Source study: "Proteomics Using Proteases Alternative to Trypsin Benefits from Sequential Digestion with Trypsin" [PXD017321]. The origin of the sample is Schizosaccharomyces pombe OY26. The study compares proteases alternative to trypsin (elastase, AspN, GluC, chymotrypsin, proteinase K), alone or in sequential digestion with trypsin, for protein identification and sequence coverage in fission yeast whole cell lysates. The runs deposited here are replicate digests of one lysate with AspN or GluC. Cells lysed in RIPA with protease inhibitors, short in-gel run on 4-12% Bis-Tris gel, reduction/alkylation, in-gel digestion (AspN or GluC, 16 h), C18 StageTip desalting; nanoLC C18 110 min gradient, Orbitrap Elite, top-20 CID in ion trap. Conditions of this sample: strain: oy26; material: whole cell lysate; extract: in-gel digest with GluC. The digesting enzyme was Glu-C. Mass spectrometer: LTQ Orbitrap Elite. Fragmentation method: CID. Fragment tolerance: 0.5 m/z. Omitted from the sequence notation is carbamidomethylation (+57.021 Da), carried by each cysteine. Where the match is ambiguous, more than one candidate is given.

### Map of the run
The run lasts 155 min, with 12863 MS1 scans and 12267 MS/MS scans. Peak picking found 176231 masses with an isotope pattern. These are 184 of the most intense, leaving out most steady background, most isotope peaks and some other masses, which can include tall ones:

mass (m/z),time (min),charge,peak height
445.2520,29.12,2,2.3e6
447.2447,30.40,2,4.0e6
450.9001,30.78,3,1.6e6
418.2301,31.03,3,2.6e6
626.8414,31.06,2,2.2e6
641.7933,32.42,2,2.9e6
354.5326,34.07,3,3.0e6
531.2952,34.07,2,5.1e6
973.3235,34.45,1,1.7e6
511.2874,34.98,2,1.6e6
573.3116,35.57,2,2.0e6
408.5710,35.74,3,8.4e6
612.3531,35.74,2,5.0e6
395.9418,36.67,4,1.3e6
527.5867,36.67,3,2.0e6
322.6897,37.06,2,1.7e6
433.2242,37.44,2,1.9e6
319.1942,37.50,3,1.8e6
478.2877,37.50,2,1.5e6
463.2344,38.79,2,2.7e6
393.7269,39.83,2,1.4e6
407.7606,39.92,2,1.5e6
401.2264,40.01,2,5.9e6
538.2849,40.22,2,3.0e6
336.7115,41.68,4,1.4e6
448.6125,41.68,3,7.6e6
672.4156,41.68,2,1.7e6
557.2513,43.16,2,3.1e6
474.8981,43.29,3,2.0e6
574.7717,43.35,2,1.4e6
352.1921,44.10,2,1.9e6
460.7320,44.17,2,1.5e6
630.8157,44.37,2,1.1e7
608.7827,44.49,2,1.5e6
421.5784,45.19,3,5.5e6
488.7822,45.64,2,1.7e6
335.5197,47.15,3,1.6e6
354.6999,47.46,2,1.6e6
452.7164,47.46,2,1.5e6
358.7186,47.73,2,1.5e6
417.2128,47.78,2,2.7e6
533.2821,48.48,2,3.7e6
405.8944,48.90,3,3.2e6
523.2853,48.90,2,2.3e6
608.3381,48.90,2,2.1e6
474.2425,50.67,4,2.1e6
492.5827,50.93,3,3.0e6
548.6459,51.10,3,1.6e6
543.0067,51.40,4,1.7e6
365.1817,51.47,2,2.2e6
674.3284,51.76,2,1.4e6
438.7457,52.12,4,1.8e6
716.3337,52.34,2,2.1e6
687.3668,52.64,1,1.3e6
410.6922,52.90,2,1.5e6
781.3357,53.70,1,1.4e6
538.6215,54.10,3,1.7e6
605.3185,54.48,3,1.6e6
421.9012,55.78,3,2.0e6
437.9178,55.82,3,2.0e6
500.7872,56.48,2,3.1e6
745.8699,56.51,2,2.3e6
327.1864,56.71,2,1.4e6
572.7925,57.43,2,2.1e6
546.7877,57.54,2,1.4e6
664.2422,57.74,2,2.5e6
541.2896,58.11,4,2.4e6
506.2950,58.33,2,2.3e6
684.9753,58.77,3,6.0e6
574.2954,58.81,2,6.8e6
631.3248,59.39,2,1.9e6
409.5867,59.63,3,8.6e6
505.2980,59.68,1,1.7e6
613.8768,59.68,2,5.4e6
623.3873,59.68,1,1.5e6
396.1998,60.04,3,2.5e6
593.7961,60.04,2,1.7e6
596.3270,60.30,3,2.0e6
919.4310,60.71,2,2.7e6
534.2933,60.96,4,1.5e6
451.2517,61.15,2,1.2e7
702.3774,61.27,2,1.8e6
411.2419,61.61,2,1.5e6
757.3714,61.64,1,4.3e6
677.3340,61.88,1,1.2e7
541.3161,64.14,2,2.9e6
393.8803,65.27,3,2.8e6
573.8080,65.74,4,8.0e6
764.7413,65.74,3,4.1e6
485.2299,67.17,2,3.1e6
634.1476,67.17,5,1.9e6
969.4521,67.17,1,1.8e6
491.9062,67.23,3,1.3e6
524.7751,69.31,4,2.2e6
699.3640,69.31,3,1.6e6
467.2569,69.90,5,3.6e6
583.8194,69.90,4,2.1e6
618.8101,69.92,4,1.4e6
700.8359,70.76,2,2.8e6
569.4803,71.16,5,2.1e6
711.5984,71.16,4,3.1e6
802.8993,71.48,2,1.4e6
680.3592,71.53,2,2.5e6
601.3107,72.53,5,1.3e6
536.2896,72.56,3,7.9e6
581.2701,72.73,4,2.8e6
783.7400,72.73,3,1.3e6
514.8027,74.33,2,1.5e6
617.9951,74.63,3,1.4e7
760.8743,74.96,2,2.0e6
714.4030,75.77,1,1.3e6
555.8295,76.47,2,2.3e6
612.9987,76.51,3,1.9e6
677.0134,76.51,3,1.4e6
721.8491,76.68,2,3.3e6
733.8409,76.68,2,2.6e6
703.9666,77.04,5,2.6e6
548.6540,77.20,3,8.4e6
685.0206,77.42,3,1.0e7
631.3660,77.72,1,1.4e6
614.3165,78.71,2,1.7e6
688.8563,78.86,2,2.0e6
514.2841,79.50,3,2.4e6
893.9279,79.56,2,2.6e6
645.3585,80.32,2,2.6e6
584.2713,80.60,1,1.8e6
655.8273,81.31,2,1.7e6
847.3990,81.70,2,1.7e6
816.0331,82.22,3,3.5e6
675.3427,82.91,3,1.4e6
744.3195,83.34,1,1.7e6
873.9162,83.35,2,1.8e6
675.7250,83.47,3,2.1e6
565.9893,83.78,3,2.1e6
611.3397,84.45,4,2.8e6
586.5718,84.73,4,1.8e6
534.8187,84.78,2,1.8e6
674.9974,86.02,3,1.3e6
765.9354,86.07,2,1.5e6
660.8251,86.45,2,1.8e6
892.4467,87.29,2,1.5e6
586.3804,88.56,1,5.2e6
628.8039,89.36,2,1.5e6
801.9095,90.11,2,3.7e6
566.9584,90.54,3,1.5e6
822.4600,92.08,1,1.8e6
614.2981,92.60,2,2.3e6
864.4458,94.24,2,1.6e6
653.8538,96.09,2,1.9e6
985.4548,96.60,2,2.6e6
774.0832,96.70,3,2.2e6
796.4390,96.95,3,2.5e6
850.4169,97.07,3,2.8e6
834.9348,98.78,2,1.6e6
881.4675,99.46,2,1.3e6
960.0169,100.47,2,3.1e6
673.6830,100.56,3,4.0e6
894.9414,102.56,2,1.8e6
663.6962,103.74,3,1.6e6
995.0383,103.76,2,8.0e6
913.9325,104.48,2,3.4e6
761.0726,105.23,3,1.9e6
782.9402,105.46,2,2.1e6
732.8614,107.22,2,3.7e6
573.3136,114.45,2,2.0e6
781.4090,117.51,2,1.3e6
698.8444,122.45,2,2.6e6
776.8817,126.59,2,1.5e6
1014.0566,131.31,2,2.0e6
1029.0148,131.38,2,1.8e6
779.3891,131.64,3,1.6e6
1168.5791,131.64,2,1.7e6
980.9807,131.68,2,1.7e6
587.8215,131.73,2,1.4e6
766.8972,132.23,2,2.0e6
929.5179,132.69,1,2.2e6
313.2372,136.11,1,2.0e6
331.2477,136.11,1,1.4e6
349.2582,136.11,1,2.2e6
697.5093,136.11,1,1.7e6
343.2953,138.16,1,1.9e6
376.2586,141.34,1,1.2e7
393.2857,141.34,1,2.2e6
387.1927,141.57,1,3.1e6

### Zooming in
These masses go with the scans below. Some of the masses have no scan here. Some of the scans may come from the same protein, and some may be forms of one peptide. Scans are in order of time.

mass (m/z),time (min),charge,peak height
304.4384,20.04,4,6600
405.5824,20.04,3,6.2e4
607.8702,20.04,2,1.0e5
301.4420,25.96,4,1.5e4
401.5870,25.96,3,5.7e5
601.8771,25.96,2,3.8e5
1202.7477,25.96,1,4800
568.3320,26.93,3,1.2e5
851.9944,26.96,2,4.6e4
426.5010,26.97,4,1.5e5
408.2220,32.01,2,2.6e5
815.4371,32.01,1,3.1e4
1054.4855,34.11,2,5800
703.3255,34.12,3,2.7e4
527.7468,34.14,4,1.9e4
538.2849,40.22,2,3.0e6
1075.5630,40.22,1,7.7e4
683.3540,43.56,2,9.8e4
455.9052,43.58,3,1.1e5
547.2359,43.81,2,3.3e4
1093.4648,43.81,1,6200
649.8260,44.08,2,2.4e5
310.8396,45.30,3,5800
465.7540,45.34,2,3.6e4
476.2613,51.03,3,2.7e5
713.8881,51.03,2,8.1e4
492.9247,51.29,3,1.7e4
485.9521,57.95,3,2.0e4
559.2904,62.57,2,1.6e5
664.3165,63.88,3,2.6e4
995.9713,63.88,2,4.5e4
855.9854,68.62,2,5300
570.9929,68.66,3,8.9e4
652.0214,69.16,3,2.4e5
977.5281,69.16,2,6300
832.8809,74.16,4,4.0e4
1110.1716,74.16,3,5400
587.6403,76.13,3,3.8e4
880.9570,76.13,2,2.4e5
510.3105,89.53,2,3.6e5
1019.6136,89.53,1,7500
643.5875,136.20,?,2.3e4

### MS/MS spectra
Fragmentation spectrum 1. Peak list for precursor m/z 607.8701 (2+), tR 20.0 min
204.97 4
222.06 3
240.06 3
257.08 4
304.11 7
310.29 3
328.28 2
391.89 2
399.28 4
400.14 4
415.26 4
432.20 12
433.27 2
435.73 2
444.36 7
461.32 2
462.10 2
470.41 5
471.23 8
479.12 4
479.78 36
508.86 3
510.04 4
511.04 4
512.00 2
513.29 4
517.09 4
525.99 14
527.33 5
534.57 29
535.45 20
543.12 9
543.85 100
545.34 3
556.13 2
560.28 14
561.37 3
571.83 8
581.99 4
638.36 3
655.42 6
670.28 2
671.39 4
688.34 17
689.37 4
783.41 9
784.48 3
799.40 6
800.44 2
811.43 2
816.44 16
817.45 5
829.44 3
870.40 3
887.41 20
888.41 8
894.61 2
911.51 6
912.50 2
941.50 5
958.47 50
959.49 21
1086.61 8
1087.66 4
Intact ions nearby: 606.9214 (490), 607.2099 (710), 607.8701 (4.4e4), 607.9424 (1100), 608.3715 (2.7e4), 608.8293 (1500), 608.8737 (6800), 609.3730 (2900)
Fragment matches:
m/z 304.11: y2+ +RE
m/z 432.20: y3+ +K
m/z 560.28: y4+ +K
m/z 688.34: y5+ +Q
m/z 816.44: y6+ +Q
m/z 887.41: y7+ +A
m/z 958.47: y8+ +A
m/z 479.78: y8++
m/z 1086.61: y9+ +K
m/z 543.85: y9++
m/z 257.08: b2+ +KK
m/z 399.28: b4+ +AA
m/z 527.33: b5+ +Q
m/z 655.42: b6+ +Q
m/z 783.41: b7+ +K
m/z 911.51: b8+ +K
m/z 415.26: y3-NH3+
m/z 670.28: y5-H2O+
m/z 671.39: y5-NH3+
m/z 799.40: y6-NH3+
m/z 870.40: y7-NH3+
m/z 941.50: y8-NH3+
m/z 240.06: b2-NH3+
m/z 310.29: b3-H2O+
m/z 638.36: b6-NH3+
m/z 471.23: y8-H2O++ or y8-NH3++
m/z 534.57: b9++ or y9-H2O++
m/z 433.27: y3+ isotope
m/z 561.37: y4+ isotope
m/z 689.37: y5+ isotope
m/z 784.48: b7+ isotope
m/z 800.44: y6-NH3+ isotope
m/z 817.45: y6+ isotope
m/z 888.41: y7+ isotope
m/z 912.50: b8+ isotope
m/z 959.49: y8+ isotope
m/z 1087.66: y9+ isotope
Proposed peptides:
* KKAAQQKKRE - 0.99
From: Large ribosomal subunit protein uL30C (rpl701, O60143)

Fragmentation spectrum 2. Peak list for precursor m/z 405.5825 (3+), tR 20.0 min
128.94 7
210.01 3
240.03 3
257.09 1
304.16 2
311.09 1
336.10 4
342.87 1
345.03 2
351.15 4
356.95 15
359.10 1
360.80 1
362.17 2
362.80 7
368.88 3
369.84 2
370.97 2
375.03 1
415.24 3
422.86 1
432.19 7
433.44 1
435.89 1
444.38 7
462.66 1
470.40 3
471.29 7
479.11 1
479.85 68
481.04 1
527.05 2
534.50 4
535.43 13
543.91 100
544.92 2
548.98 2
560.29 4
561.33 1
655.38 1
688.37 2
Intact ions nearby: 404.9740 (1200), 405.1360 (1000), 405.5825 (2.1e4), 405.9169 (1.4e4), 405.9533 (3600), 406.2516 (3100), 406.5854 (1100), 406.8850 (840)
The same neutral mass as scan 1, in a different charge state and at about the same time. Recurring here: that scan's y2+, y3+, y4+, y8++ and y9++.
Fragment matches:
m/z 304.16: y2+ +RE
m/z 432.19: y3+ +K
m/z 560.29: y4+ +K
m/z 444.38: y7++ +AQQ
m/z 479.85: y8++ +A
m/z 543.91: y9++ +K
m/z 534.50: b9++
m/z 415.24: y3-NH3+
m/z 240.03: b2-NH3+
m/z 356.95: b9+++ or y9-H2O+++
m/z 561.33: y4+ isotope
Proposed peptides:
* KKAAQQKKRE - 0.99
From: Large ribosomal subunit protein uL30C (rpl701, O60143)

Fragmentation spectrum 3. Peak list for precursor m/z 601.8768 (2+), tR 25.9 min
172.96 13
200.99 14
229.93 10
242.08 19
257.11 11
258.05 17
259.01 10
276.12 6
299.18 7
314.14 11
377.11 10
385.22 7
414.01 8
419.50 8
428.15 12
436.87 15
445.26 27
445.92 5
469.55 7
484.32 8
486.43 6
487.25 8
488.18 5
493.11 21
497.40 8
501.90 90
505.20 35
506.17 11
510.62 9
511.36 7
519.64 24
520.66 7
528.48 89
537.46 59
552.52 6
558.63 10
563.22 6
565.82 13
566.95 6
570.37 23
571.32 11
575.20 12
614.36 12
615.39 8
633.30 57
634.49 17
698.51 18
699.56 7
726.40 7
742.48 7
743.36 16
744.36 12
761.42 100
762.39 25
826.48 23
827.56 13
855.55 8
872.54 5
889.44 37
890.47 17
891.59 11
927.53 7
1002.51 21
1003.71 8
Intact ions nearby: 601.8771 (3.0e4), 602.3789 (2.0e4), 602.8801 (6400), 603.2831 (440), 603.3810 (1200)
Fragment matches:
m/z 276.12: y2+ +QE
m/z 377.11: y3+ +T
m/z 505.20: y4+ +K
m/z 633.30: y5+ +K
m/z 761.42: y6+ +K
m/z 889.44: y7+ +K
m/z 445.26: y7++
m/z 1002.51: y8+ +L
m/z 501.90: y8++
m/z 200.99: b2+ +SL
m/z 314.14: b3+ +L
m/z 570.37: b5+ +KK
m/z 698.51: b6+ +K
m/z 826.48: b7+ +K
m/z 927.53: b8+ +T
m/z 528.48: b9++ +Q
m/z 258.05: y2-H2O+
m/z 487.25: y4-H2O+
m/z 743.36: y6-H2O+
m/z 872.54: y7-NH3+
m/z 506.17: y4+ isotope
m/z 571.32: b5+ isotope
m/z 634.49: y5+ isotope
m/z 699.56: b6+ isotope
m/z 762.39: y6+ isotope
m/z 827.56: b7+ isotope
m/z 890.47: y7+ isotope
Proposed peptides:
* SLLKKKKTQE - 0.99
From: Large ribosomal subunit protein uL30C (rpl701, O60143)

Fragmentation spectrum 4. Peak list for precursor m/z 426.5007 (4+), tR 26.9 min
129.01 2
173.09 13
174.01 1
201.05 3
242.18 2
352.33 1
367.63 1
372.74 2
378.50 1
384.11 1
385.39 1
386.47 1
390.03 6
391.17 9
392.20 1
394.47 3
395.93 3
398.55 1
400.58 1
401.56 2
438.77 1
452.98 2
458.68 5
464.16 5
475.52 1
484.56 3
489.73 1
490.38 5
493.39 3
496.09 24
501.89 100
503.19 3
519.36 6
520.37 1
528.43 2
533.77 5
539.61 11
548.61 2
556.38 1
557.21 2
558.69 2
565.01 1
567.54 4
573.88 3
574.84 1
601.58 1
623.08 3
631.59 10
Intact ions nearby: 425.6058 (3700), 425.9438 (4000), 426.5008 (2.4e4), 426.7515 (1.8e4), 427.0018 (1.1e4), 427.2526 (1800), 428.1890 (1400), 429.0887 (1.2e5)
Fragment matches:
m/z 391.17: y3+ +SRE
m/z 503.19: y8++
m/z 567.54: y9++ +K
m/z 631.59: y10++ +K
m/z 501.89: y12+++ +LK
m/z 539.61: y13+++ +L
m/z 201.05: b2+ +SL
m/z 173.09: a2+
m/z 496.09: y12-NH3+++ or y12-H2O+++
m/z 392.20: y3+ isotope
Proposed peptides:
* SLLKKKKTQEQSRE - 0.99
From: Large ribosomal subunit protein uL30C (rpl701, O60143)

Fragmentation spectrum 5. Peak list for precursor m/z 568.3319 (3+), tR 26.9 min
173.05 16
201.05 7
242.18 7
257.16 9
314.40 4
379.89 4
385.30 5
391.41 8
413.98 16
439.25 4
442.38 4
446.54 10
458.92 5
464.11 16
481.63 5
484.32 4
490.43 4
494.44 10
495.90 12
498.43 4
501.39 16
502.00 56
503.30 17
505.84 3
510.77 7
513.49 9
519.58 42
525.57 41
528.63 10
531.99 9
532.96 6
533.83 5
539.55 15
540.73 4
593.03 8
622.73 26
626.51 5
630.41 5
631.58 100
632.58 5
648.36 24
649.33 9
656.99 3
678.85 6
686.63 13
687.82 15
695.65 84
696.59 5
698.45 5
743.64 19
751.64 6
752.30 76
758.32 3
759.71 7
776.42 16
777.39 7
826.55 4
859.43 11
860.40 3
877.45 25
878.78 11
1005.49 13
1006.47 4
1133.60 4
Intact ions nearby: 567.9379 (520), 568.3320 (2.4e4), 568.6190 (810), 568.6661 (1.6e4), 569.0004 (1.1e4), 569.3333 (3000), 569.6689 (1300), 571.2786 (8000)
Same neutral mass as scan 4, in a different charge state and at about the same time. Recurring here: scan 4's b2+, y8++, y10++, y12+++ and y13+++.
Fragment matches:
m/z 648.36: y5+
m/z 776.42: y6+ +Q
m/z 877.45: y7+ +T
m/z 439.25: y7++
m/z 1005.49: y8+ +K
m/z 503.30: y8++
m/z 1133.60: y9+ +K
m/z 631.58: y10++ +K
m/z 695.65: y11++ +K
m/z 752.30: y12++ +L
m/z 502.00: y12+++
m/z 539.55: y13+++ +L
m/z 201.05: b2+ +SL
m/z 314.40: b3+ +L
m/z 442.38: b4+ +K
m/z 698.45: b6+ +KK
m/z 826.55: b7+ +K
m/z 413.98: b7++
m/z 528.63: b9++ +TQ
m/z 593.03: b10++ +E
m/z 656.99: b11++ +Q
m/z 630.41: y5-H2O+
m/z 758.32: y6-H2O+
m/z 859.43: y7-H2O+
m/z 494.44: y8-H2O++
m/z 686.63: y11-H2O++
m/z 464.11: y11+++ or b8++
m/z 519.58: b13+++ or b9-H2O++
m/z 649.33: y5+ isotope
m/z 777.39: y6+ isotope
m/z 1006.47: y8+ isotope
Proposed peptides:
* SLLKKKKTQEQSRE - 0.99
From: Large ribosomal subunit protein uL30C (rpl701, O60143)

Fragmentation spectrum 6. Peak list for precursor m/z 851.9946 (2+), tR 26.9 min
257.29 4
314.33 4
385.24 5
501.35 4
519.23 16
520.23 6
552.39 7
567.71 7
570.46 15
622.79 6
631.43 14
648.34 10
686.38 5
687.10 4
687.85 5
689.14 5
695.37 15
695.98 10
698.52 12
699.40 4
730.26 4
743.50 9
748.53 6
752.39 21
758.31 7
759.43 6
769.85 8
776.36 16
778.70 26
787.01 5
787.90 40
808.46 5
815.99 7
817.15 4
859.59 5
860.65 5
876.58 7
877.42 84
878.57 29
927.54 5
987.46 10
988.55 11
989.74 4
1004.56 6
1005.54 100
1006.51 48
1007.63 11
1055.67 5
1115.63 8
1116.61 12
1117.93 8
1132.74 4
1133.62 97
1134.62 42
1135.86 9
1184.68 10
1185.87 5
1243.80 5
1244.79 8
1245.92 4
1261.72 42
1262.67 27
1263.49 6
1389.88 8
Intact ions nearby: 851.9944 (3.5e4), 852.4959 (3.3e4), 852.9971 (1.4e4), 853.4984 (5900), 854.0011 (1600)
Same neutral mass as scan 5, in a different charge state and at about the same time. Recurring here: that scan's y5+, y6+, y7+, y8+, y9+, y10++, y11++ and y12++.
Fragment matches:
m/z 519.23: y4+
m/z 648.34: y5+ +E
m/z 776.36: y6+ +Q
m/z 877.42: y7+ +T
m/z 1005.54: y8+ +K
m/z 1133.62: y9+ +K
m/z 1261.72: y10+ +K
m/z 631.43: y10++
m/z 1389.88: y11+ +K
m/z 695.37: y11++
m/z 752.39: y12++ +L
m/z 314.33: b3+ +SLL
m/z 570.46: b5+ +KK
m/z 698.52: b6+ +K
m/z 927.54: b8+ +KT
m/z 1055.67: b9+ +Q
m/z 1184.68: b10+ +E
m/z 778.70: b13++ +QSR
m/z 501.35: y4-H2O+
m/z 758.31: y6-H2O+
m/z 987.46: y8-H2O+
m/z 988.55: y8-NH3+
m/z 1115.63: y9-H2O+
m/z 1116.61: y9-NH3+
m/z 1243.80: y10-H2O+
m/z 552.39: b5-H2O+
m/z 520.23: y4+ isotope
m/z 699.40: b6+ isotope
m/z 878.57: y7+ isotope
m/z 989.74: y8-NH3+ isotope
m/z 1006.51: y8+ isotope
m/z 1134.62: y9+ isotope
m/z 1185.87: b10+ isotope
m/z 1262.67: y10+ isotope
Proposed peptides:
* SLLKKKKTQEQSRE - 0.99
From: Large ribosomal subunit protein uL30C (rpl701, O60143)

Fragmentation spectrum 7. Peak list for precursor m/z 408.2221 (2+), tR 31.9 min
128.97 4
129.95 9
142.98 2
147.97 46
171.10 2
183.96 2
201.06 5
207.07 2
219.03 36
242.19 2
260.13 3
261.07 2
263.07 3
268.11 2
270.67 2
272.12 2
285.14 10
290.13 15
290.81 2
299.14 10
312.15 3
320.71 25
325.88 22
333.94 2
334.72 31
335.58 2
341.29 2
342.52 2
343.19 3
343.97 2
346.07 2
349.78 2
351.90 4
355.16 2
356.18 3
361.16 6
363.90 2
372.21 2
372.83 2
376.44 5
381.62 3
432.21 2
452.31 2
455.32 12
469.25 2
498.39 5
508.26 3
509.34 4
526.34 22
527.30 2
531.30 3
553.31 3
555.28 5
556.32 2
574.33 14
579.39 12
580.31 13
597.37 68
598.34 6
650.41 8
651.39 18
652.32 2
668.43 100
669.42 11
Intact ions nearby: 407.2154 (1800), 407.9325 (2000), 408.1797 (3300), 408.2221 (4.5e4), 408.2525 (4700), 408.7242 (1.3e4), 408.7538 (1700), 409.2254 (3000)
Fragment matches:
m/z 147.97: y1+ +E
m/z 219.03: y2+ +A
m/z 290.13: y3+ +A
m/z 361.16: y4+ +A
m/z 531.30: y6+ +VA
m/z 285.14: b2+ +QR
m/z 455.32: b4+ +VA
m/z 526.34: b5+ +A
m/z 597.37: b6+ +A
m/z 299.14: b6++
m/z 668.43: b7+ +A
m/z 334.72: b7++
m/z 129.95: y1-H2O+
m/z 201.06: y2-H2O+
m/z 343.19: y4-H2O+
m/z 268.11: b2-NH3+
m/z 508.26: b5-H2O+
m/z 509.34: b5-NH3+
m/z 579.39: b6-H2O+
m/z 580.31: b6-NH3+
m/z 650.41: b7-H2O+
m/z 651.39: b7-NH3+
m/z 356.18: a3+
m/z 527.30: b5+ isotope
m/z 598.34: b6+ isotope
m/z 652.32: b7-NH3+ isotope
m/z 669.42: b7+ isotope
Proposed peptides:
* QRVAAAAE - 0.99
From: Large ribosomal subunit protein uL30C (rpl701, O60143)

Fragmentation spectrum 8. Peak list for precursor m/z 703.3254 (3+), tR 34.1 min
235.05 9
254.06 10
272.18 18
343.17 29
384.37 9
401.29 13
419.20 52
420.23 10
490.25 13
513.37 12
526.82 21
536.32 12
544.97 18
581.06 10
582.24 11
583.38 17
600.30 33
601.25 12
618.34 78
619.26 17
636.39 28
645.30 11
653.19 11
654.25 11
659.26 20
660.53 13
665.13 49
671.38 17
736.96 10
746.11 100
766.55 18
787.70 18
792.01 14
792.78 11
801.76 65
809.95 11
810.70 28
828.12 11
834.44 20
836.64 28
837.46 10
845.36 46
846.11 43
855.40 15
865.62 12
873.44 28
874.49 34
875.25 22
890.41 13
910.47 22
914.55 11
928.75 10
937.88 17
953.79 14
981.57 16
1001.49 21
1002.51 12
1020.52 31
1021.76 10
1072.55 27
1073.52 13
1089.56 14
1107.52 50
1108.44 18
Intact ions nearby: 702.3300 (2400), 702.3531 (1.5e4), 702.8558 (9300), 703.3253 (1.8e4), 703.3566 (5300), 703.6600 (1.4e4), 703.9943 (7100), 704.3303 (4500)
Fragment matches:
m/z 235.05: y2+ +SE
m/z 419.20: y4+ +PS
m/z 490.25: y5+ +A
m/z 834.44: y8+ +EKS
m/z 1020.52: y10+ +GE
m/z 1107.52: y11+ +S
m/z 746.11: y15++
m/z 810.70: y16++ +E
m/z 874.49: y17++ +K
m/z 953.79: y19++ +SA
m/z 665.13: y20+++ +S
m/z 873.44: b9+
m/z 1001.49: b10+ +K
m/z 544.97: b11++ +S
m/z 766.55: b15++
m/z 809.95: b16++ +S
m/z 845.36: b17++ +A
m/z 343.17: b4-H2O+
m/z 600.30: b6-H2O+
m/z 855.40: b9-H2O+
m/z 618.34: b6+ or y12++
m/z 420.23: y4+ isotope
m/z 1002.51: b10+ isotope
m/z 1108.44: y11+ isotope
Proposed peptides:
* DSSAKEPSAKSGEEKSAPSSE - 0.99
From: Dihydrolipoyllysine-residue acetyltransferase component of pyruvate dehydrogenase complex, mitochondrial (lat1, O59816)

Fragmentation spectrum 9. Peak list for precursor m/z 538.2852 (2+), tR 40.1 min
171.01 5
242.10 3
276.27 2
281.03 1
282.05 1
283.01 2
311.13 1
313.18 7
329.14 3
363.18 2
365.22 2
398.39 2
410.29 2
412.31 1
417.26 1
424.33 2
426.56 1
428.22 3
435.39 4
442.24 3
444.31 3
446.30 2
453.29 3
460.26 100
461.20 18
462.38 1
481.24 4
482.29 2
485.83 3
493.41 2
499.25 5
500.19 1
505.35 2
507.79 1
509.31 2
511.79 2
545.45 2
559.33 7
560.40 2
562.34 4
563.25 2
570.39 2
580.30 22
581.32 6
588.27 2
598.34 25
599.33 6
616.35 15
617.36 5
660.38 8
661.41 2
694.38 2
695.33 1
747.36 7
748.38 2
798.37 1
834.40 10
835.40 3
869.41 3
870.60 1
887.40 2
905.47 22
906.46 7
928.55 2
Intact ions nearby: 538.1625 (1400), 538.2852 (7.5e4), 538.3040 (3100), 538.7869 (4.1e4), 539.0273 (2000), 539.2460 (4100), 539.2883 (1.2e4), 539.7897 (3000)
Fragment matches:
m/z 276.27: y2+ +KE
m/z 363.18: y3+ +S
m/z 460.26: y4+ +P
m/z 559.33: y5+ +V
m/z 660.38: y6+ +T
m/z 747.36: y7+ +S
m/z 834.40: y8+ +S
m/z 905.47: y9+ +A
m/z 453.29: y9++
m/z 171.01: b2+ +AV
m/z 242.10: b3+ +A
m/z 329.14: b4+ +S
m/z 616.35: b7+ +STV
m/z 928.55: b10+ +PSK
m/z 442.24: y4-H2O+
m/z 499.25: b6-H2O+
m/z 598.34: b7-H2O+
m/z 461.20: y4+ isotope
m/z 500.19: b6-H2O+ isotope
m/z 560.40: y5+ isotope
m/z 599.33: b7-H2O+ isotope
m/z 617.36: b7+ isotope
m/z 661.41: y6+ isotope
m/z 748.38: y7+ isotope
m/z 835.40: y8+ isotope
m/z 906.46: y9+ isotope
Proposed peptides:
* AVASSTVPSKE - 0.99
From: Large ribosomal subunit protein uL30C (rpl701, O60143)

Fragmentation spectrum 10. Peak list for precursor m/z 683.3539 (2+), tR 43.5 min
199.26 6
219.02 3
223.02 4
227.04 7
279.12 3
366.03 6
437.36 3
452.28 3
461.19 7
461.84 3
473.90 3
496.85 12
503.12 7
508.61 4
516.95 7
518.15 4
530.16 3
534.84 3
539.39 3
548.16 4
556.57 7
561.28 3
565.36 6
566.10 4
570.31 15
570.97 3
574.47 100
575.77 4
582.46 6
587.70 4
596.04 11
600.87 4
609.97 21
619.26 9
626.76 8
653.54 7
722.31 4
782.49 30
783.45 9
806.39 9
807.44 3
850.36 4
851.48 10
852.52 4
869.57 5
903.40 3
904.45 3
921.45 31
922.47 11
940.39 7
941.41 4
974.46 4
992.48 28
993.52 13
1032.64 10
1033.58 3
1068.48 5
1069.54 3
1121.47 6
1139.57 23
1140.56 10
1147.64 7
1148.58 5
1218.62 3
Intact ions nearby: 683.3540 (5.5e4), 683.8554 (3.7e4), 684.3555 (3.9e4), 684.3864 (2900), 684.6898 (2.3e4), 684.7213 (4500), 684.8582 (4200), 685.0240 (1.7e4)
Fragment matches:
m/z 219.02: y2+ +AE
m/z 940.39: y8+
m/z 1068.48: y9+ +K
m/z 534.84: y9++
m/z 1139.57: y10+ +A
m/z 570.31: y10++
m/z 626.76: y11++ +I
m/z 227.04: b2+ +LI
m/z 582.46: b5+ +AKR
m/z 653.54: b6+ +A
m/z 782.49: b7+ +E
m/z 869.57: b8+ +S
m/z 1032.64: b9+ +Y
m/z 1147.64: b10+ +D
m/z 574.47: b10++
m/z 1218.62: b11+ +A
m/z 609.97: b11++
m/z 1121.47: y10-H2O+
m/z 565.36: b5-NH3+
m/z 851.48: b8-H2O+
m/z 199.26: a2+
m/z 783.45: b7+ isotope
m/z 941.41: y8+ isotope
m/z 1033.58: b9+ isotope
m/z 1069.54: y9+ isotope
m/z 1140.56: y10+ isotope
m/z 1148.58: b10+ isotope
Proposed peptides:
* LIAKRAESYDAE - 0.99
From: Large ribosomal subunit protein uL30C (rpl701, O60143)

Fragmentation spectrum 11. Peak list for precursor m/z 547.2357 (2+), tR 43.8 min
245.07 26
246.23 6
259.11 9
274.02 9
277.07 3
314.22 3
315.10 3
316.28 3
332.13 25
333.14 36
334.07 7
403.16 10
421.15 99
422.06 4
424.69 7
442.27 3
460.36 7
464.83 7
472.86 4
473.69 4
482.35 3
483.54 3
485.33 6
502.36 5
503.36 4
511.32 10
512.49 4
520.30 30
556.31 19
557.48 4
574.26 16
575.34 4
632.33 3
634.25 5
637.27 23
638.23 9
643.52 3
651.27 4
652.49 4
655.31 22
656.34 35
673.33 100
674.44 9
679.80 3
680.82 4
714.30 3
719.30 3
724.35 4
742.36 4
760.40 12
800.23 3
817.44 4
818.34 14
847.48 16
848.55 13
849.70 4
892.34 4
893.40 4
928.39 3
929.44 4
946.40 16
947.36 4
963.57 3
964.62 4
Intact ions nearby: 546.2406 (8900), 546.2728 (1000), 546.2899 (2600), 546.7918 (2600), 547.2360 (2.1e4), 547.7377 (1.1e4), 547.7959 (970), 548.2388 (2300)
Fragment matches:
m/z 277.07: y2+ +EE
m/z 421.15: y4+ +SG
m/z 520.30: y5+ +V
m/z 634.25: y6+ +N
m/z 818.34: y8+ +PS
m/z 460.36: b5+
m/z 574.26: b6+ +N
m/z 673.33: b7+ +V
m/z 760.40: b8+ +S
m/z 817.44: b9+ +G
m/z 946.40: b10+ +E
m/z 403.16: y4-H2O+
m/z 442.27: b5-H2O+
m/z 556.31: b6-H2O+
m/z 655.31: b7-H2O+
m/z 656.34: b7-NH3+
m/z 742.36: b8-H2O+
m/z 928.39: b10-H2O+
m/z 929.44: b10-NH3+
m/z 259.11: y2-H2O+ or b3-NH3+
m/z 422.06: y4+ isotope
m/z 557.48: b6-H2O+ isotope
m/z 575.34: b6+ isotope
m/z 674.44: b7+ isotope
m/z 947.36: b10+ isotope
Proposed peptides:
* TSSPSNVSGEE - 0.99
From: Dihydrolipoyllysine-residue acetyltransferase component of pyruvate dehydrogenase complex, mitochondrial (lat1, O59816)

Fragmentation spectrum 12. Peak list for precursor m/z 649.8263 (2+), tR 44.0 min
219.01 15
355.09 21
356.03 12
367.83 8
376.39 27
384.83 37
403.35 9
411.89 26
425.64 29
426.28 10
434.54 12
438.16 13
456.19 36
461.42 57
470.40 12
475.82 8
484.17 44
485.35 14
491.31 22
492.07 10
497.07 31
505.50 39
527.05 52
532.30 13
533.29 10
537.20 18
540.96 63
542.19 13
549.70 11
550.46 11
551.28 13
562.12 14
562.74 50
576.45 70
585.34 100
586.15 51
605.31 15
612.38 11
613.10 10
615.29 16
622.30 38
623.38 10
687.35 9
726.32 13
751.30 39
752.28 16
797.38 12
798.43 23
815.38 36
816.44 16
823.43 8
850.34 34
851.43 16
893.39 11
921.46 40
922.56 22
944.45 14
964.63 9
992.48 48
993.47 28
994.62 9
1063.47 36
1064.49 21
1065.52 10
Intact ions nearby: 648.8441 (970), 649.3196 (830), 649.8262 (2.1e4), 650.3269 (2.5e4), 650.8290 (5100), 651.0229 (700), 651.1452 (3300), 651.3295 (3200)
Relative to scan 7, this peptide measures about 483.21 Da heavier. Recurring here: that scan's y2+. Moved by the same mass, divided by the ion's charge: scan 7's b6++ to 540.96 (b10++ here), b7++ to 576.45 (b11++ here).
Fragment matches:
m/z 219.01: y2+ +AE
m/z 687.35: y7+
m/z 815.38: y8+ +Q
m/z 944.45: y9+ +E
m/z 355.09: b3+ +(pyro)-QSR
m/z 484.17: b4+ +E
m/z 612.38: b5+ +Q
m/z 384.83: b6++ +R
m/z 505.50: b9++ +VAA
m/z 540.96: b10++ +A
m/z 576.45: b11++ +A
m/z 797.38: y8-H2O+
m/z 798.43: y8-NH3+
m/z 456.19: a4+
m/z 485.35: b4+ isotope
m/z 816.44: y8+ isotope
Proposed peptides:
* (pyro)-QSREQRVAAAAE - 0.99
From: Large ribosomal subunit protein uL30C (rpl701, O60143)

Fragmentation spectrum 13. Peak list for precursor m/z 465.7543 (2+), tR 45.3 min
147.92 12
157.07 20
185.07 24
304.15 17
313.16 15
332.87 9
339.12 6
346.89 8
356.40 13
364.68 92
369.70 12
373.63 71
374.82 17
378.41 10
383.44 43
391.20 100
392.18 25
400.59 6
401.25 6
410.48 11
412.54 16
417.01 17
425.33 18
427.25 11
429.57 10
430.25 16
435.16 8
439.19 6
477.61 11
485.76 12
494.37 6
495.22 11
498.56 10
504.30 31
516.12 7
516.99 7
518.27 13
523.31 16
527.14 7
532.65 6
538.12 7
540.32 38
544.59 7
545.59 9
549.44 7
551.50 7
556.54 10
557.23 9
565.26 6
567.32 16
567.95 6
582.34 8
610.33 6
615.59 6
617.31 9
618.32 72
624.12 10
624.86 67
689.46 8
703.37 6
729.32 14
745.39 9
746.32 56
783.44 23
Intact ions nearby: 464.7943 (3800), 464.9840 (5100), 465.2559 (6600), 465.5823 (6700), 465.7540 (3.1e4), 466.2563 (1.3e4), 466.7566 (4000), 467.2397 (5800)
Fragment matches:
m/z 147.92: y1+ +E
m/z 304.15: y2+ +R
m/z 391.20: y3+ +S
m/z 504.30: y4+ +L
m/z 618.32: y5+ +N
m/z 746.32: y6+ +Q
m/z 373.63: y6++
m/z 430.25: y7++ +L
m/z 185.07: b2+ +AL
m/z 313.16: b3+ +Q
m/z 427.25: b4+ +N
m/z 540.32: b5+ +L
m/z 783.44: b7+ +SR
m/z 729.32: y6-NH3+
m/z 523.31: b5-NH3+
m/z 610.33: b6-NH3+
m/z 157.07: a2+
m/z 392.18: y3+ isotope
Proposed peptides:
* ALQNLSRE - 0.99
From: Peroxisomal membrane protein pex14 (pex14, O60065)

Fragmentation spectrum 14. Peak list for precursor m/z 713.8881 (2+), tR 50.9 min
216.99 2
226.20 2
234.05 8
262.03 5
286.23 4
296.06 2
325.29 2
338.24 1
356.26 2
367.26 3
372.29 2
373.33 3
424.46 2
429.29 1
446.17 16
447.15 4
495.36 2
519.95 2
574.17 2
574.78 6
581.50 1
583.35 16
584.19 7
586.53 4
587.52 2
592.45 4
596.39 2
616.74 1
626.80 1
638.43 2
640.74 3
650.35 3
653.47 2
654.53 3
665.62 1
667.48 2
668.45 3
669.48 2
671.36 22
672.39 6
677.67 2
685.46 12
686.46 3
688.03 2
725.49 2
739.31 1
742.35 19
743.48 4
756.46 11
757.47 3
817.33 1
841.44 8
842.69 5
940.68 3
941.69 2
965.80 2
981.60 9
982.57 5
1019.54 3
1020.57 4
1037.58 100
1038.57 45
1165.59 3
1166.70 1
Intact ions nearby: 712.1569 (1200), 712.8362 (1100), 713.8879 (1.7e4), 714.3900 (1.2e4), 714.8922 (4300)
Fragment matches:
m/z 446.17: y4+
m/z 671.36: y6+ +PK
m/z 742.35: y7+ +A
m/z 841.44: y8+ +V
m/z 1037.58: y10+ +PV
m/z 685.46: b6+
m/z 756.46: b7+ +A
m/z 981.60: b9+ +PK
m/z 653.47: y6-H2O+
m/z 1019.54: y10-H2O+
m/z 1020.57: y10-NH3+
m/z 372.29: b3-H2O+
m/z 373.33: b3-NH3+
m/z 668.45: b6-NH3+
m/z 234.05: a2+
m/z 583.35: y11++ or b11++
m/z 447.15: y4+ isotope
m/z 672.39: y6+ isotope
m/z 686.46: b6+ isotope
m/z 743.48: y7+ isotope
m/z 757.47: b7+ isotope
m/z 982.57: b9+ isotope
m/z 1038.57: y10+ isotope
Proposed peptides:
* NFKPVVAPKPSNE - 0.99
From: Dihydrolipoyllysine-residue acetyltransferase component of pyruvate dehydrogenase complex, mitochondrial (lat1, O59816)

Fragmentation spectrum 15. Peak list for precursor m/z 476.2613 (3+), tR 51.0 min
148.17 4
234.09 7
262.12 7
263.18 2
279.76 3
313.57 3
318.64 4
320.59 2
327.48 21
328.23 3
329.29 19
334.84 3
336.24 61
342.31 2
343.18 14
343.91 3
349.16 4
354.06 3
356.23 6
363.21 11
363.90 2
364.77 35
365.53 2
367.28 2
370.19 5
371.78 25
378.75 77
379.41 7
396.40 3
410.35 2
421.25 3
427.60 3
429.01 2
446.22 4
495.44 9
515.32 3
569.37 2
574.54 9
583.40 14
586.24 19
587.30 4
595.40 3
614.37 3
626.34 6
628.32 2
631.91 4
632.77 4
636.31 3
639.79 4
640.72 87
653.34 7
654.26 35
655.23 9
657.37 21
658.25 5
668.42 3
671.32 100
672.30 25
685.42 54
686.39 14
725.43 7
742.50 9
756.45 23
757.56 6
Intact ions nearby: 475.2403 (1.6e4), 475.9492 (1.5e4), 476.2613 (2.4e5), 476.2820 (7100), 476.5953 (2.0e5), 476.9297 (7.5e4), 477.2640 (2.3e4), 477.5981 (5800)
The same neutral mass as scan 14, at another charge and at about the same time. Shared peaks include scan 14's b6+, b7+, y4+, y6+ and y7+.
Fragment matches:
m/z 148.17: y1+ +E
m/z 349.16: y3+ +SN
m/z 446.22: y4+ +P
m/z 671.32: y6+ +PK
m/z 336.24: y6++
m/z 742.50: y7+ +A
m/z 371.78: y7++
m/z 421.25: y8++ +V
m/z 586.24: b5+
m/z 685.42: b6+ +V
m/z 343.18: b6++
m/z 756.45: b7+ +A
m/z 378.75: b7++
m/z 640.72: b12++
m/z 234.09: a2+
m/z 574.54: b11-H2O++ or y11-H2O++
m/z 583.40: b11++ or y11++
m/z 587.30: b5+ isotope
m/z 672.30: y6+ isotope
m/z 686.39: b6+ isotope
m/z 757.56: b7+ isotope
Proposed peptides:
* NFKPVVAPKPSNE - 0.99
From: Dihydrolipoyllysine-residue acetyltransferase component of pyruvate dehydrogenase complex, mitochondrial (lat1, O59816)

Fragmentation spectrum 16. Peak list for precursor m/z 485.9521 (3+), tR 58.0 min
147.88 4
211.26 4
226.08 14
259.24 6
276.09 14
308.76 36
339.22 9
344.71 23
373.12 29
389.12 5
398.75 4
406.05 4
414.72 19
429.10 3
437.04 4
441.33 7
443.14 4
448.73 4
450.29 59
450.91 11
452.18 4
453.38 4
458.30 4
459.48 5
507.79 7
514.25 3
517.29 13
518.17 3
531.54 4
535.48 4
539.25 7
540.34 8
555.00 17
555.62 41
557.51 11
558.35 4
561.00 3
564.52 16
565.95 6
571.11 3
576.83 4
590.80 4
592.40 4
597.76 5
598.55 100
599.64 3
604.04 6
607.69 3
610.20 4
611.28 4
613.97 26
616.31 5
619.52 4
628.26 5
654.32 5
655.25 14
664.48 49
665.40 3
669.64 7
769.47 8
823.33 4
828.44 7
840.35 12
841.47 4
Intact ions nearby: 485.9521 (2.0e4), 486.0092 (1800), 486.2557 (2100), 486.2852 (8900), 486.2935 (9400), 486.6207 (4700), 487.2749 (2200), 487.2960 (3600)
Fragment matches:
m/z 389.12: y3+ +KIE
m/z 517.29: y4+ +K
m/z 616.31: y5+ +V
m/z 308.76: y5++
m/z 828.44: y7+ +PD
m/z 414.72: y7++
m/z 450.29: y8++ +A
m/z 507.79: y9++ +D
m/z 339.22: y9+++
m/z 564.52: y10++ +L
m/z 613.97: y11++ +V
m/z 664.48: y12++ +T
m/z 557.51: b5+
m/z 628.26: b6+ +A
m/z 840.35: b8+ +PD
m/z 598.55: b11++ +VKK
m/z 539.25: b5-H2O+
m/z 655.25: b12++ or y12-H2O++
m/z 518.17: y4+ isotope
m/z 558.35: b5+ isotope
m/z 841.47: b8+ isotope
Proposed peptides:
* KTVLDAPDVKKIE - 0.99
From: Peroxisomal membrane protein pex14 (pex14, O60065)

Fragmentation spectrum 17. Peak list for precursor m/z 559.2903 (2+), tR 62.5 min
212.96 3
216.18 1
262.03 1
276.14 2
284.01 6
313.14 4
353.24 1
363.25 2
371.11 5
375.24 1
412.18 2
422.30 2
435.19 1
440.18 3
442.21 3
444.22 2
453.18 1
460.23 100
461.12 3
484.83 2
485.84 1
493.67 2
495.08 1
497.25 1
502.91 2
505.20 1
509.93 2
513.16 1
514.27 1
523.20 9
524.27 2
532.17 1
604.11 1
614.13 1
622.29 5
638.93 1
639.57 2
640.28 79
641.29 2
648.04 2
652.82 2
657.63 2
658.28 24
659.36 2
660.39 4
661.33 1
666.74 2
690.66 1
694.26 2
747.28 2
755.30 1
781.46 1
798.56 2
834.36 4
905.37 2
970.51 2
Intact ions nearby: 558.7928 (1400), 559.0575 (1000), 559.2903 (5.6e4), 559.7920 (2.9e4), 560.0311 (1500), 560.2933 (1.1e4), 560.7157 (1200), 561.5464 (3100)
Compared with scan 9, the neutral mass is about 42.01 Da heavier. Recurring here: scan 9's y4+, y6+, y7+, y8+ and y9+. Moved by the same mass: that scan's b2+ to 212.96, b3+ to 284.01, b4+ to 371.11, b7+ to 658.28, b10+ to 970.51.
Fragment matches:
m/z 460.23: y4+
m/z 660.39: y6+ +TV
m/z 747.28: y7+ +S
m/z 834.36: y8+ +S
m/z 905.37: y9+ +A
m/z 212.96: b2+ +(ac)-AV
m/z 284.01: b3+ +A
m/z 371.11: b4+ +S
m/z 658.28: b7+ +STV
m/z 970.51: b10+ +PSK
m/z 442.21: y4-H2O+
m/z 440.18: b5-H2O+
m/z 640.28: b7-H2O+
m/z 461.12: y4+ isotope
m/z 641.29: b7-H2O+ isotope
m/z 659.36: b7+ isotope
m/z 661.33: y6+ isotope
Proposed peptides:
* (ac)-AVASSTVPSKE - 0.99
From: Large ribosomal subunit protein uL30C (rpl701, O60143)

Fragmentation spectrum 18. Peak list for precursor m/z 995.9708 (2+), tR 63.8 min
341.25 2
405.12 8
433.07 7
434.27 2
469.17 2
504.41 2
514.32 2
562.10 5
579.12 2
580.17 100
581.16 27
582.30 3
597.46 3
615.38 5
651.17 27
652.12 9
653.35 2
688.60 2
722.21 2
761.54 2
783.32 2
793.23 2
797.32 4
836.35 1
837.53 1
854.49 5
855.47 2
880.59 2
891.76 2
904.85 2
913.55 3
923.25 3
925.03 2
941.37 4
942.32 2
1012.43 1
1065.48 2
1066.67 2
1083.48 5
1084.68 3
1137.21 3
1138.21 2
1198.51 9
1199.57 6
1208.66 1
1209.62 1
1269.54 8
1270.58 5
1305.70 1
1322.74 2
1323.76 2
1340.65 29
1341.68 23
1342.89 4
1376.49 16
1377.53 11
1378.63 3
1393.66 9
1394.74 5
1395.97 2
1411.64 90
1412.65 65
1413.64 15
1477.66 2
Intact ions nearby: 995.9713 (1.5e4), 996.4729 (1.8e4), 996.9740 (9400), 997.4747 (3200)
Fragment matches:
m/z 580.17: y5+
m/z 651.17: y6+ +A
m/z 722.21: y7+ +A
m/z 793.23: y8+ +A
m/z 1376.49: y15+
m/z 514.32: b6+
m/z 615.38: b7+ +T
m/z 783.32: b9+ +PA
m/z 854.49: b10+ +A
m/z 941.37: b11+ +S
m/z 1012.43: b12+ +A
m/z 1083.48: b13+ +A
m/z 1198.51: b14+ +D
m/z 1269.54: b15+ +A
m/z 1340.65: b16+ +A
m/z 1411.64: b17+ +A
m/z 562.10: y5-H2O+
m/z 836.35: b10-H2O+
m/z 1065.48: b13-H2O+
m/z 1393.66: b17-H2O+
m/z 581.16: y5+ isotope
m/z 652.12: y6+ isotope
m/z 855.47: b10+ isotope
m/z 942.32: b11+ isotope
m/z 1066.67: b13-H2O+ isotope
m/z 1084.68: b13+ isotope
m/z 1199.57: b14+ isotope
m/z 1270.58: b15+ isotope
m/z 1341.68: b16+ isotope
m/z 1377.53: y15+ isotope
m/z 1412.65: b17+ isotope
Proposed peptides:
* AAAKATTPAASAADAAAPGDYE - 0.99
From: Dihydrolipoyllysine-residue acetyltransferase component of pyruvate dehydrogenase complex, mitochondrial (lat1, O59816)

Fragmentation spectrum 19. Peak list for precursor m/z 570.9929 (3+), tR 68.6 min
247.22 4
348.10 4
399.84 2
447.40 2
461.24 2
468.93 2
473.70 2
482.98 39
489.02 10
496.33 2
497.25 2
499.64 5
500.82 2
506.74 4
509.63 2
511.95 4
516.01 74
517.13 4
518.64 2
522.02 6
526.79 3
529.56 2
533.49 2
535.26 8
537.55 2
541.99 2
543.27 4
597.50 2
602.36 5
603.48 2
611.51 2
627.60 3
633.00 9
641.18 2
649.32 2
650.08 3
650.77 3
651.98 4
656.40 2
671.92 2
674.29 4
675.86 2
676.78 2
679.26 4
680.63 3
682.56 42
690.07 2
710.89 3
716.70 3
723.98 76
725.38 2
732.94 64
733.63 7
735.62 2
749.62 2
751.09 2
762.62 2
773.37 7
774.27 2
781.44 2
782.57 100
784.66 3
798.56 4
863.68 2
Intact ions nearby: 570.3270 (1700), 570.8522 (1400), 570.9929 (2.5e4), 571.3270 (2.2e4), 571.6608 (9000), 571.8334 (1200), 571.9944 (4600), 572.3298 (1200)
Fragment matches:
m/z 247.22: y2+ +VE
m/z 348.10: y3+ +T
m/z 602.36: b6+
m/z 798.56: b8+ +PV
m/z 597.50: b12++
m/z 633.00: b13++ +A
m/z 682.56: b14++ +V
m/z 732.94: b15++ +T
m/z 489.02: b15+++
m/z 782.57: b16++ +V
m/z 723.98: b15-H2O++
m/z 603.48: b6+ isotope
Proposed peptides:
* TGTKDVPVGKPLAVTVE - 0.98
From: Dihydrolipoyllysine-residue acetyltransferase component of pyruvate dehydrogenase complex, mitochondrial (lat1, O59816)

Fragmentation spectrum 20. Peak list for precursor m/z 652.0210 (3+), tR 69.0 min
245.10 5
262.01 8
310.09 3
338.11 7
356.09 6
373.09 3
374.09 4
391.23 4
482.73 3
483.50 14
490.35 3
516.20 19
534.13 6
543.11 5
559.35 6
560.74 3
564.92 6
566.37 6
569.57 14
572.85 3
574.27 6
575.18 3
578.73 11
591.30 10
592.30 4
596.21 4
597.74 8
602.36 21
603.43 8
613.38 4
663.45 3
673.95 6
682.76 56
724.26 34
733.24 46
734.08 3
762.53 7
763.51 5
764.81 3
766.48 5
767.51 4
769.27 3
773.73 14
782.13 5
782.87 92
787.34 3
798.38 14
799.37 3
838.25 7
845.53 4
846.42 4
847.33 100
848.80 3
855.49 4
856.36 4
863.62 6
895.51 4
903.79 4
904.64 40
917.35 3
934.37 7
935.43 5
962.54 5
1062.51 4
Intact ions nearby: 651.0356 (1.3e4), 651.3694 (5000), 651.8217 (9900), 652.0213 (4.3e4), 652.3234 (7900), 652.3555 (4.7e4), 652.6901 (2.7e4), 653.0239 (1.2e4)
Compared with scan 19, this peptide measures about 243.08 Da heavier. Shared peaks include scan 19's b6+, b8+, b12++, b14++, b15++ and b16++. Shifted by that mass: that scan's y2+ to 490.35 (y4+ here), y3+ to 591.30 (y5+ here).
Fragment matches:
m/z 262.01: y2+ +NE
m/z 391.23: y3+ +E
m/z 490.35: y4+ +V
m/z 591.30: y5+ +T
m/z 578.73: y11++
m/z 602.36: b6+
m/z 798.38: b8+ +PV
m/z 855.49: b9+ +G
m/z 597.74: b12++ +KPL
m/z 682.76: b14++ +AV
m/z 733.24: b15++ +T
m/z 782.87: b16++ +V
m/z 847.33: b17++ +E
m/z 373.09: y3-H2O+
m/z 773.73: b16-H2O++
m/z 516.20: b16-H2O+++
m/z 724.26: b15-H2O++ or b15-NH3++
m/z 592.30: y5+ isotope
m/z 603.43: b6+ isotope
m/z 799.37: b8+ isotope
Proposed peptides:
* TGTKDVPVGKPLAVTVENE - 0.99
From: Dihydrolipoyllysine-residue acetyltransferase component of pyruvate dehydrogenase complex, mitochondrial (lat1, O59816)

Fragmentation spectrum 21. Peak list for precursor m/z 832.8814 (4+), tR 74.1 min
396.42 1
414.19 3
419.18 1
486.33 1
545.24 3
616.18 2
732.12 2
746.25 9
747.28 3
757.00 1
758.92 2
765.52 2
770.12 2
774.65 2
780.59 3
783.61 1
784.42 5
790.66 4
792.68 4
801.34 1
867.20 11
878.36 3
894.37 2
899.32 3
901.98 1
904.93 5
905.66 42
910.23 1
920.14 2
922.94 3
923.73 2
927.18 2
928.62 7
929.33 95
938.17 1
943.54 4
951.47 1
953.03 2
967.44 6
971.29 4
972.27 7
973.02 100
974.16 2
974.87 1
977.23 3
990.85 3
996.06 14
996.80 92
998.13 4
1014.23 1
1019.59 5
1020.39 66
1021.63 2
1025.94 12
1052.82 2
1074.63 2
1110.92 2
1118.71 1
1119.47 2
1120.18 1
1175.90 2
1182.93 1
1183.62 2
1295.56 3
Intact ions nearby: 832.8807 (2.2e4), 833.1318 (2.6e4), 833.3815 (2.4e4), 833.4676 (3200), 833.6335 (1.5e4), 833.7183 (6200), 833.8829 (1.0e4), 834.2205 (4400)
Fragment matches:
m/z 1020.39: y10+
m/z 996.80: y20++
m/z 867.20: y25+++
m/z 996.06: y29+++
m/z 414.19: b5+
m/z 545.24: b6+ +M
m/z 878.36: b9+ +ADF
m/z 920.14: b18++
m/z 746.25: y15++ or y22+++
Proposed peptides:
* GDVAAMADFTIEDSSAKEPSAKSGEEKSAPSSE - 0.99
From: Dihydrolipoyllysine-residue acetyltransferase component of pyruvate dehydrogenase complex, mitochondrial (lat1, O59816)

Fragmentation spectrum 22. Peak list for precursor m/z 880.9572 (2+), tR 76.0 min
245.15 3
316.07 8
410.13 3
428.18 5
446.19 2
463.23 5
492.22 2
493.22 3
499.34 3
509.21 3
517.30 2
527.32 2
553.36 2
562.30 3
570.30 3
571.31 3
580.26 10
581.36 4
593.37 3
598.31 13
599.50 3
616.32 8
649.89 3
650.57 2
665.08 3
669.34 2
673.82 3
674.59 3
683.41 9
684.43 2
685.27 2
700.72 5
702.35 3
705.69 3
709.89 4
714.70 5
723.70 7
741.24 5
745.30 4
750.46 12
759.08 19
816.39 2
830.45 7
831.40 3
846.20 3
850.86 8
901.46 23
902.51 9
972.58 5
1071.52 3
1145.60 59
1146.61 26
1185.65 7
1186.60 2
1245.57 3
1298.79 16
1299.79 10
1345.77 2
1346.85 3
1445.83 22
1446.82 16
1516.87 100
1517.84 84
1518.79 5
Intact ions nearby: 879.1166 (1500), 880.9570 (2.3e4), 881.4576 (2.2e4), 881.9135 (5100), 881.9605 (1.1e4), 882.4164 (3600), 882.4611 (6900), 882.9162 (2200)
Compared with scan 9, this peptide measures about 685.34 Da heavier. Shared peaks include that scan's b7+. Moved by the same mass: scan 9's y4+ to 1145.60 (y10+ here), y6+ to 1345.77 (y12+ here).
Fragment matches:
m/z 245.15: y2+ +PE
m/z 316.07: y3+ +A
m/z 463.23: y4+ +F
m/z 1145.60: y10+
m/z 1345.77: y12+ +TV
m/z 517.30: b6+
m/z 616.32: b7+ +V
m/z 1185.65: b12+
m/z 1298.79: b13+ +I
m/z 1445.83: b14+ +F
m/z 1516.87: b15+ +A
m/z 759.08: b15++
m/z 446.19: y4-NH3+
m/z 816.39: y7-NH3+
m/z 499.34: b6-H2O+
m/z 598.31: b7-H2O+
m/z 599.50: b7-H2O+ isotope
m/z 1146.61: y10+ isotope
m/z 1186.60: b12+ isotope
m/z 1299.79: b13+ isotope
m/z 1446.82: b14+ isotope
m/z 1517.84: b15+ isotope
Proposed peptides:
* AVASSTVPSKEQIFAPE - 0.90
From: Large ribosomal subunit protein uL30C (rpl701, O60143)

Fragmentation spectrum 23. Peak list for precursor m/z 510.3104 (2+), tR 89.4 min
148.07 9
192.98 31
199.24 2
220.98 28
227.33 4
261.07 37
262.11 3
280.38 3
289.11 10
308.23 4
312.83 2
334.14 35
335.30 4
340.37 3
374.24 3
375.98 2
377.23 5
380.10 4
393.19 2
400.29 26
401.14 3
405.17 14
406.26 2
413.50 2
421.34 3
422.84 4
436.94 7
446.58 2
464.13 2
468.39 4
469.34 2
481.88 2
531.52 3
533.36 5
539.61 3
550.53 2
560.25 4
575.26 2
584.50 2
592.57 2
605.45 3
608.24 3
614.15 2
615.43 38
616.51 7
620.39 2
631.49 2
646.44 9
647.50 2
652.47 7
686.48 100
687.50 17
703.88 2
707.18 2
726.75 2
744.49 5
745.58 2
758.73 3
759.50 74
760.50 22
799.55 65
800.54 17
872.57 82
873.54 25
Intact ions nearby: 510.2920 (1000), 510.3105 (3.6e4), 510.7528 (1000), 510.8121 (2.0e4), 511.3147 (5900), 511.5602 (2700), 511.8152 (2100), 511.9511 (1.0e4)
Fragment matches:
m/z 148.07: y1+ +E
m/z 261.07: y2+ +I
m/z 374.24: y3+ +L
m/z 615.43: y5+ +KI
m/z 308.23: y5++
m/z 686.48: y6+ +A
m/z 799.55: y7+ +L
m/z 400.29: y7++
m/z 481.88: y8++ +Y
m/z 220.98: b2+ +GY
m/z 334.14: b3+ +L
m/z 405.17: b4+ +A
m/z 533.36: b5+ +K
m/z 646.44: b6+ +I
m/z 759.50: b7+ +L
m/z 872.57: b8+ +I
m/z 192.98: a2+
m/z 377.23: a4+
m/z 406.26: b4+ isotope
m/z 616.51: y5+ isotope
m/z 647.50: b6+ isotope
m/z 687.50: y6+ isotope
m/z 760.50: b7+ isotope
m/z 800.54: y7+ isotope
m/z 873.54: b8+ isotope
Proposed peptides:
* GYLAKILIE - 0.99
From: Dihydrolipoyllysine-residue acetyltransferase component of pyruvate dehydrogenase complex, mitochondrial (lat1, O59816)

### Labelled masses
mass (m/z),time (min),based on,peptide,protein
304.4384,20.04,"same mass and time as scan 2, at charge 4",KKAAQQKKRE,rpl701
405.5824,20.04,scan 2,KKAAQQKKRE,rpl701
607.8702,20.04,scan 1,KKAAQQKKRE,rpl701
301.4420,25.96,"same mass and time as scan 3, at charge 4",SLLKKKKTQE,rpl701
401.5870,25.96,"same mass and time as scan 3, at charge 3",SLLKKKKTQE,rpl701
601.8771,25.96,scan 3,SLLKKKKTQE,rpl701
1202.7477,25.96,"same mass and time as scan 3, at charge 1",SLLKKKKTQE,rpl701
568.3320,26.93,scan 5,SLLKKKKTQEQSRE,rpl701
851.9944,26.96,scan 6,SLLKKKKTQEQSRE,rpl701
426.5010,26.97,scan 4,SLLKKKKTQEQSRE,rpl701
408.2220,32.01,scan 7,QRVAAAAE,rpl701
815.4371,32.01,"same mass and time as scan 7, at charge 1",QRVAAAAE,rpl701
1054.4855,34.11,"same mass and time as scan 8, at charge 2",DSSAKEPSAKSGEEKSAPSSE,lat1
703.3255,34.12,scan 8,DSSAKEPSAKSGEEKSAPSSE,lat1
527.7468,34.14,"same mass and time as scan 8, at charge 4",DSSAKEPSAKSGEEKSAPSSE,lat1
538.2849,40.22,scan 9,AVASSTVPSKE,rpl701
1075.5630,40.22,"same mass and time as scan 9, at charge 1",AVASSTVPSKE,rpl701
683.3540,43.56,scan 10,LIAKRAESYDAE,rpl701
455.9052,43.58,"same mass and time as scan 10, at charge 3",LIAKRAESYDAE,rpl701
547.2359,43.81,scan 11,TSSPSNVSGEE,lat1
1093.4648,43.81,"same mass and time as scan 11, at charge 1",TSSPSNVSGEE,lat1
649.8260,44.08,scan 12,(pyro)-QSREQRVAAAAE,rpl701
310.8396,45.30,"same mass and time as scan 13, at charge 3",ALQNLSRE,pex14
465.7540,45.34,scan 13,ALQNLSRE,pex14
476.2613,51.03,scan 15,NFKPVVAPKPSNE,lat1
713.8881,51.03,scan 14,NFKPVVAPKPSNE,lat1
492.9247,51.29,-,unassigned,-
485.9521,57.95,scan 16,KTVLDAPDVKKIE,pex14
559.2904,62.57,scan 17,(ac)-AVASSTVPSKE,rpl701
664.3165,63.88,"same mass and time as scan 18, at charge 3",AAAKATTPAASAADAAAPGDYE,lat1
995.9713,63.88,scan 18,AAAKATTPAASAADAAAPGDYE,lat1
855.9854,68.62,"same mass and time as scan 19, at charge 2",TGTKDVPVGKPLAVTVE,lat1
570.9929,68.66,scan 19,TGTKDVPVGKPLAVTVE,lat1
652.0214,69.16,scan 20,TGTKDVPVGKPLAVTVENE,lat1
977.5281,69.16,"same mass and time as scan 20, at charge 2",TGTKDVPVGKPLAVTVENE,lat1
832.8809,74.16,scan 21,GDVAAMADFTIEDSSAKEPSAKSGEEKSAPSSE,lat1
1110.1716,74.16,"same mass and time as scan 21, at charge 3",GDVAAMADFTIEDSSAKEPSAKSGEEKSAPSSE,lat1
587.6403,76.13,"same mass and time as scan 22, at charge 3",AVASSTVPSKEQIFAPE,rpl701
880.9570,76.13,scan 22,AVASSTVPSKEQIFAPE,rpl701
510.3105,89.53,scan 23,GYLAKILIE,lat1
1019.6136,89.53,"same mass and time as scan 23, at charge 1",GYLAKILIE,lat1
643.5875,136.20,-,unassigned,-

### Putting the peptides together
- Scans 1, 2, 3, 4, 5, 6, 7, 9, 10, 12, 17 and 22: 8 peptides of Large ribosomal subunit protein uL30C (rpl701, O60143). These scans cover residues 2-62 of its 251 residues.
- Scans 8, 11, 14, 15, 18, 19, 20, 21 and 23: 8 peptides of Dihydrolipoyllysine-residue acetyltransferase component of pyruvate dehydrogenase complex, mitochondrial (lat1, O59816). These scans cover residues 105-165, 171-181 and 222-256 of its 483 residues.
- Scans 13 and 16: 2 peptides of Peroxisomal membrane protein pex14 (pex14, O60065). These scans cover residues 16-28 and 199-206 of its 286 residues.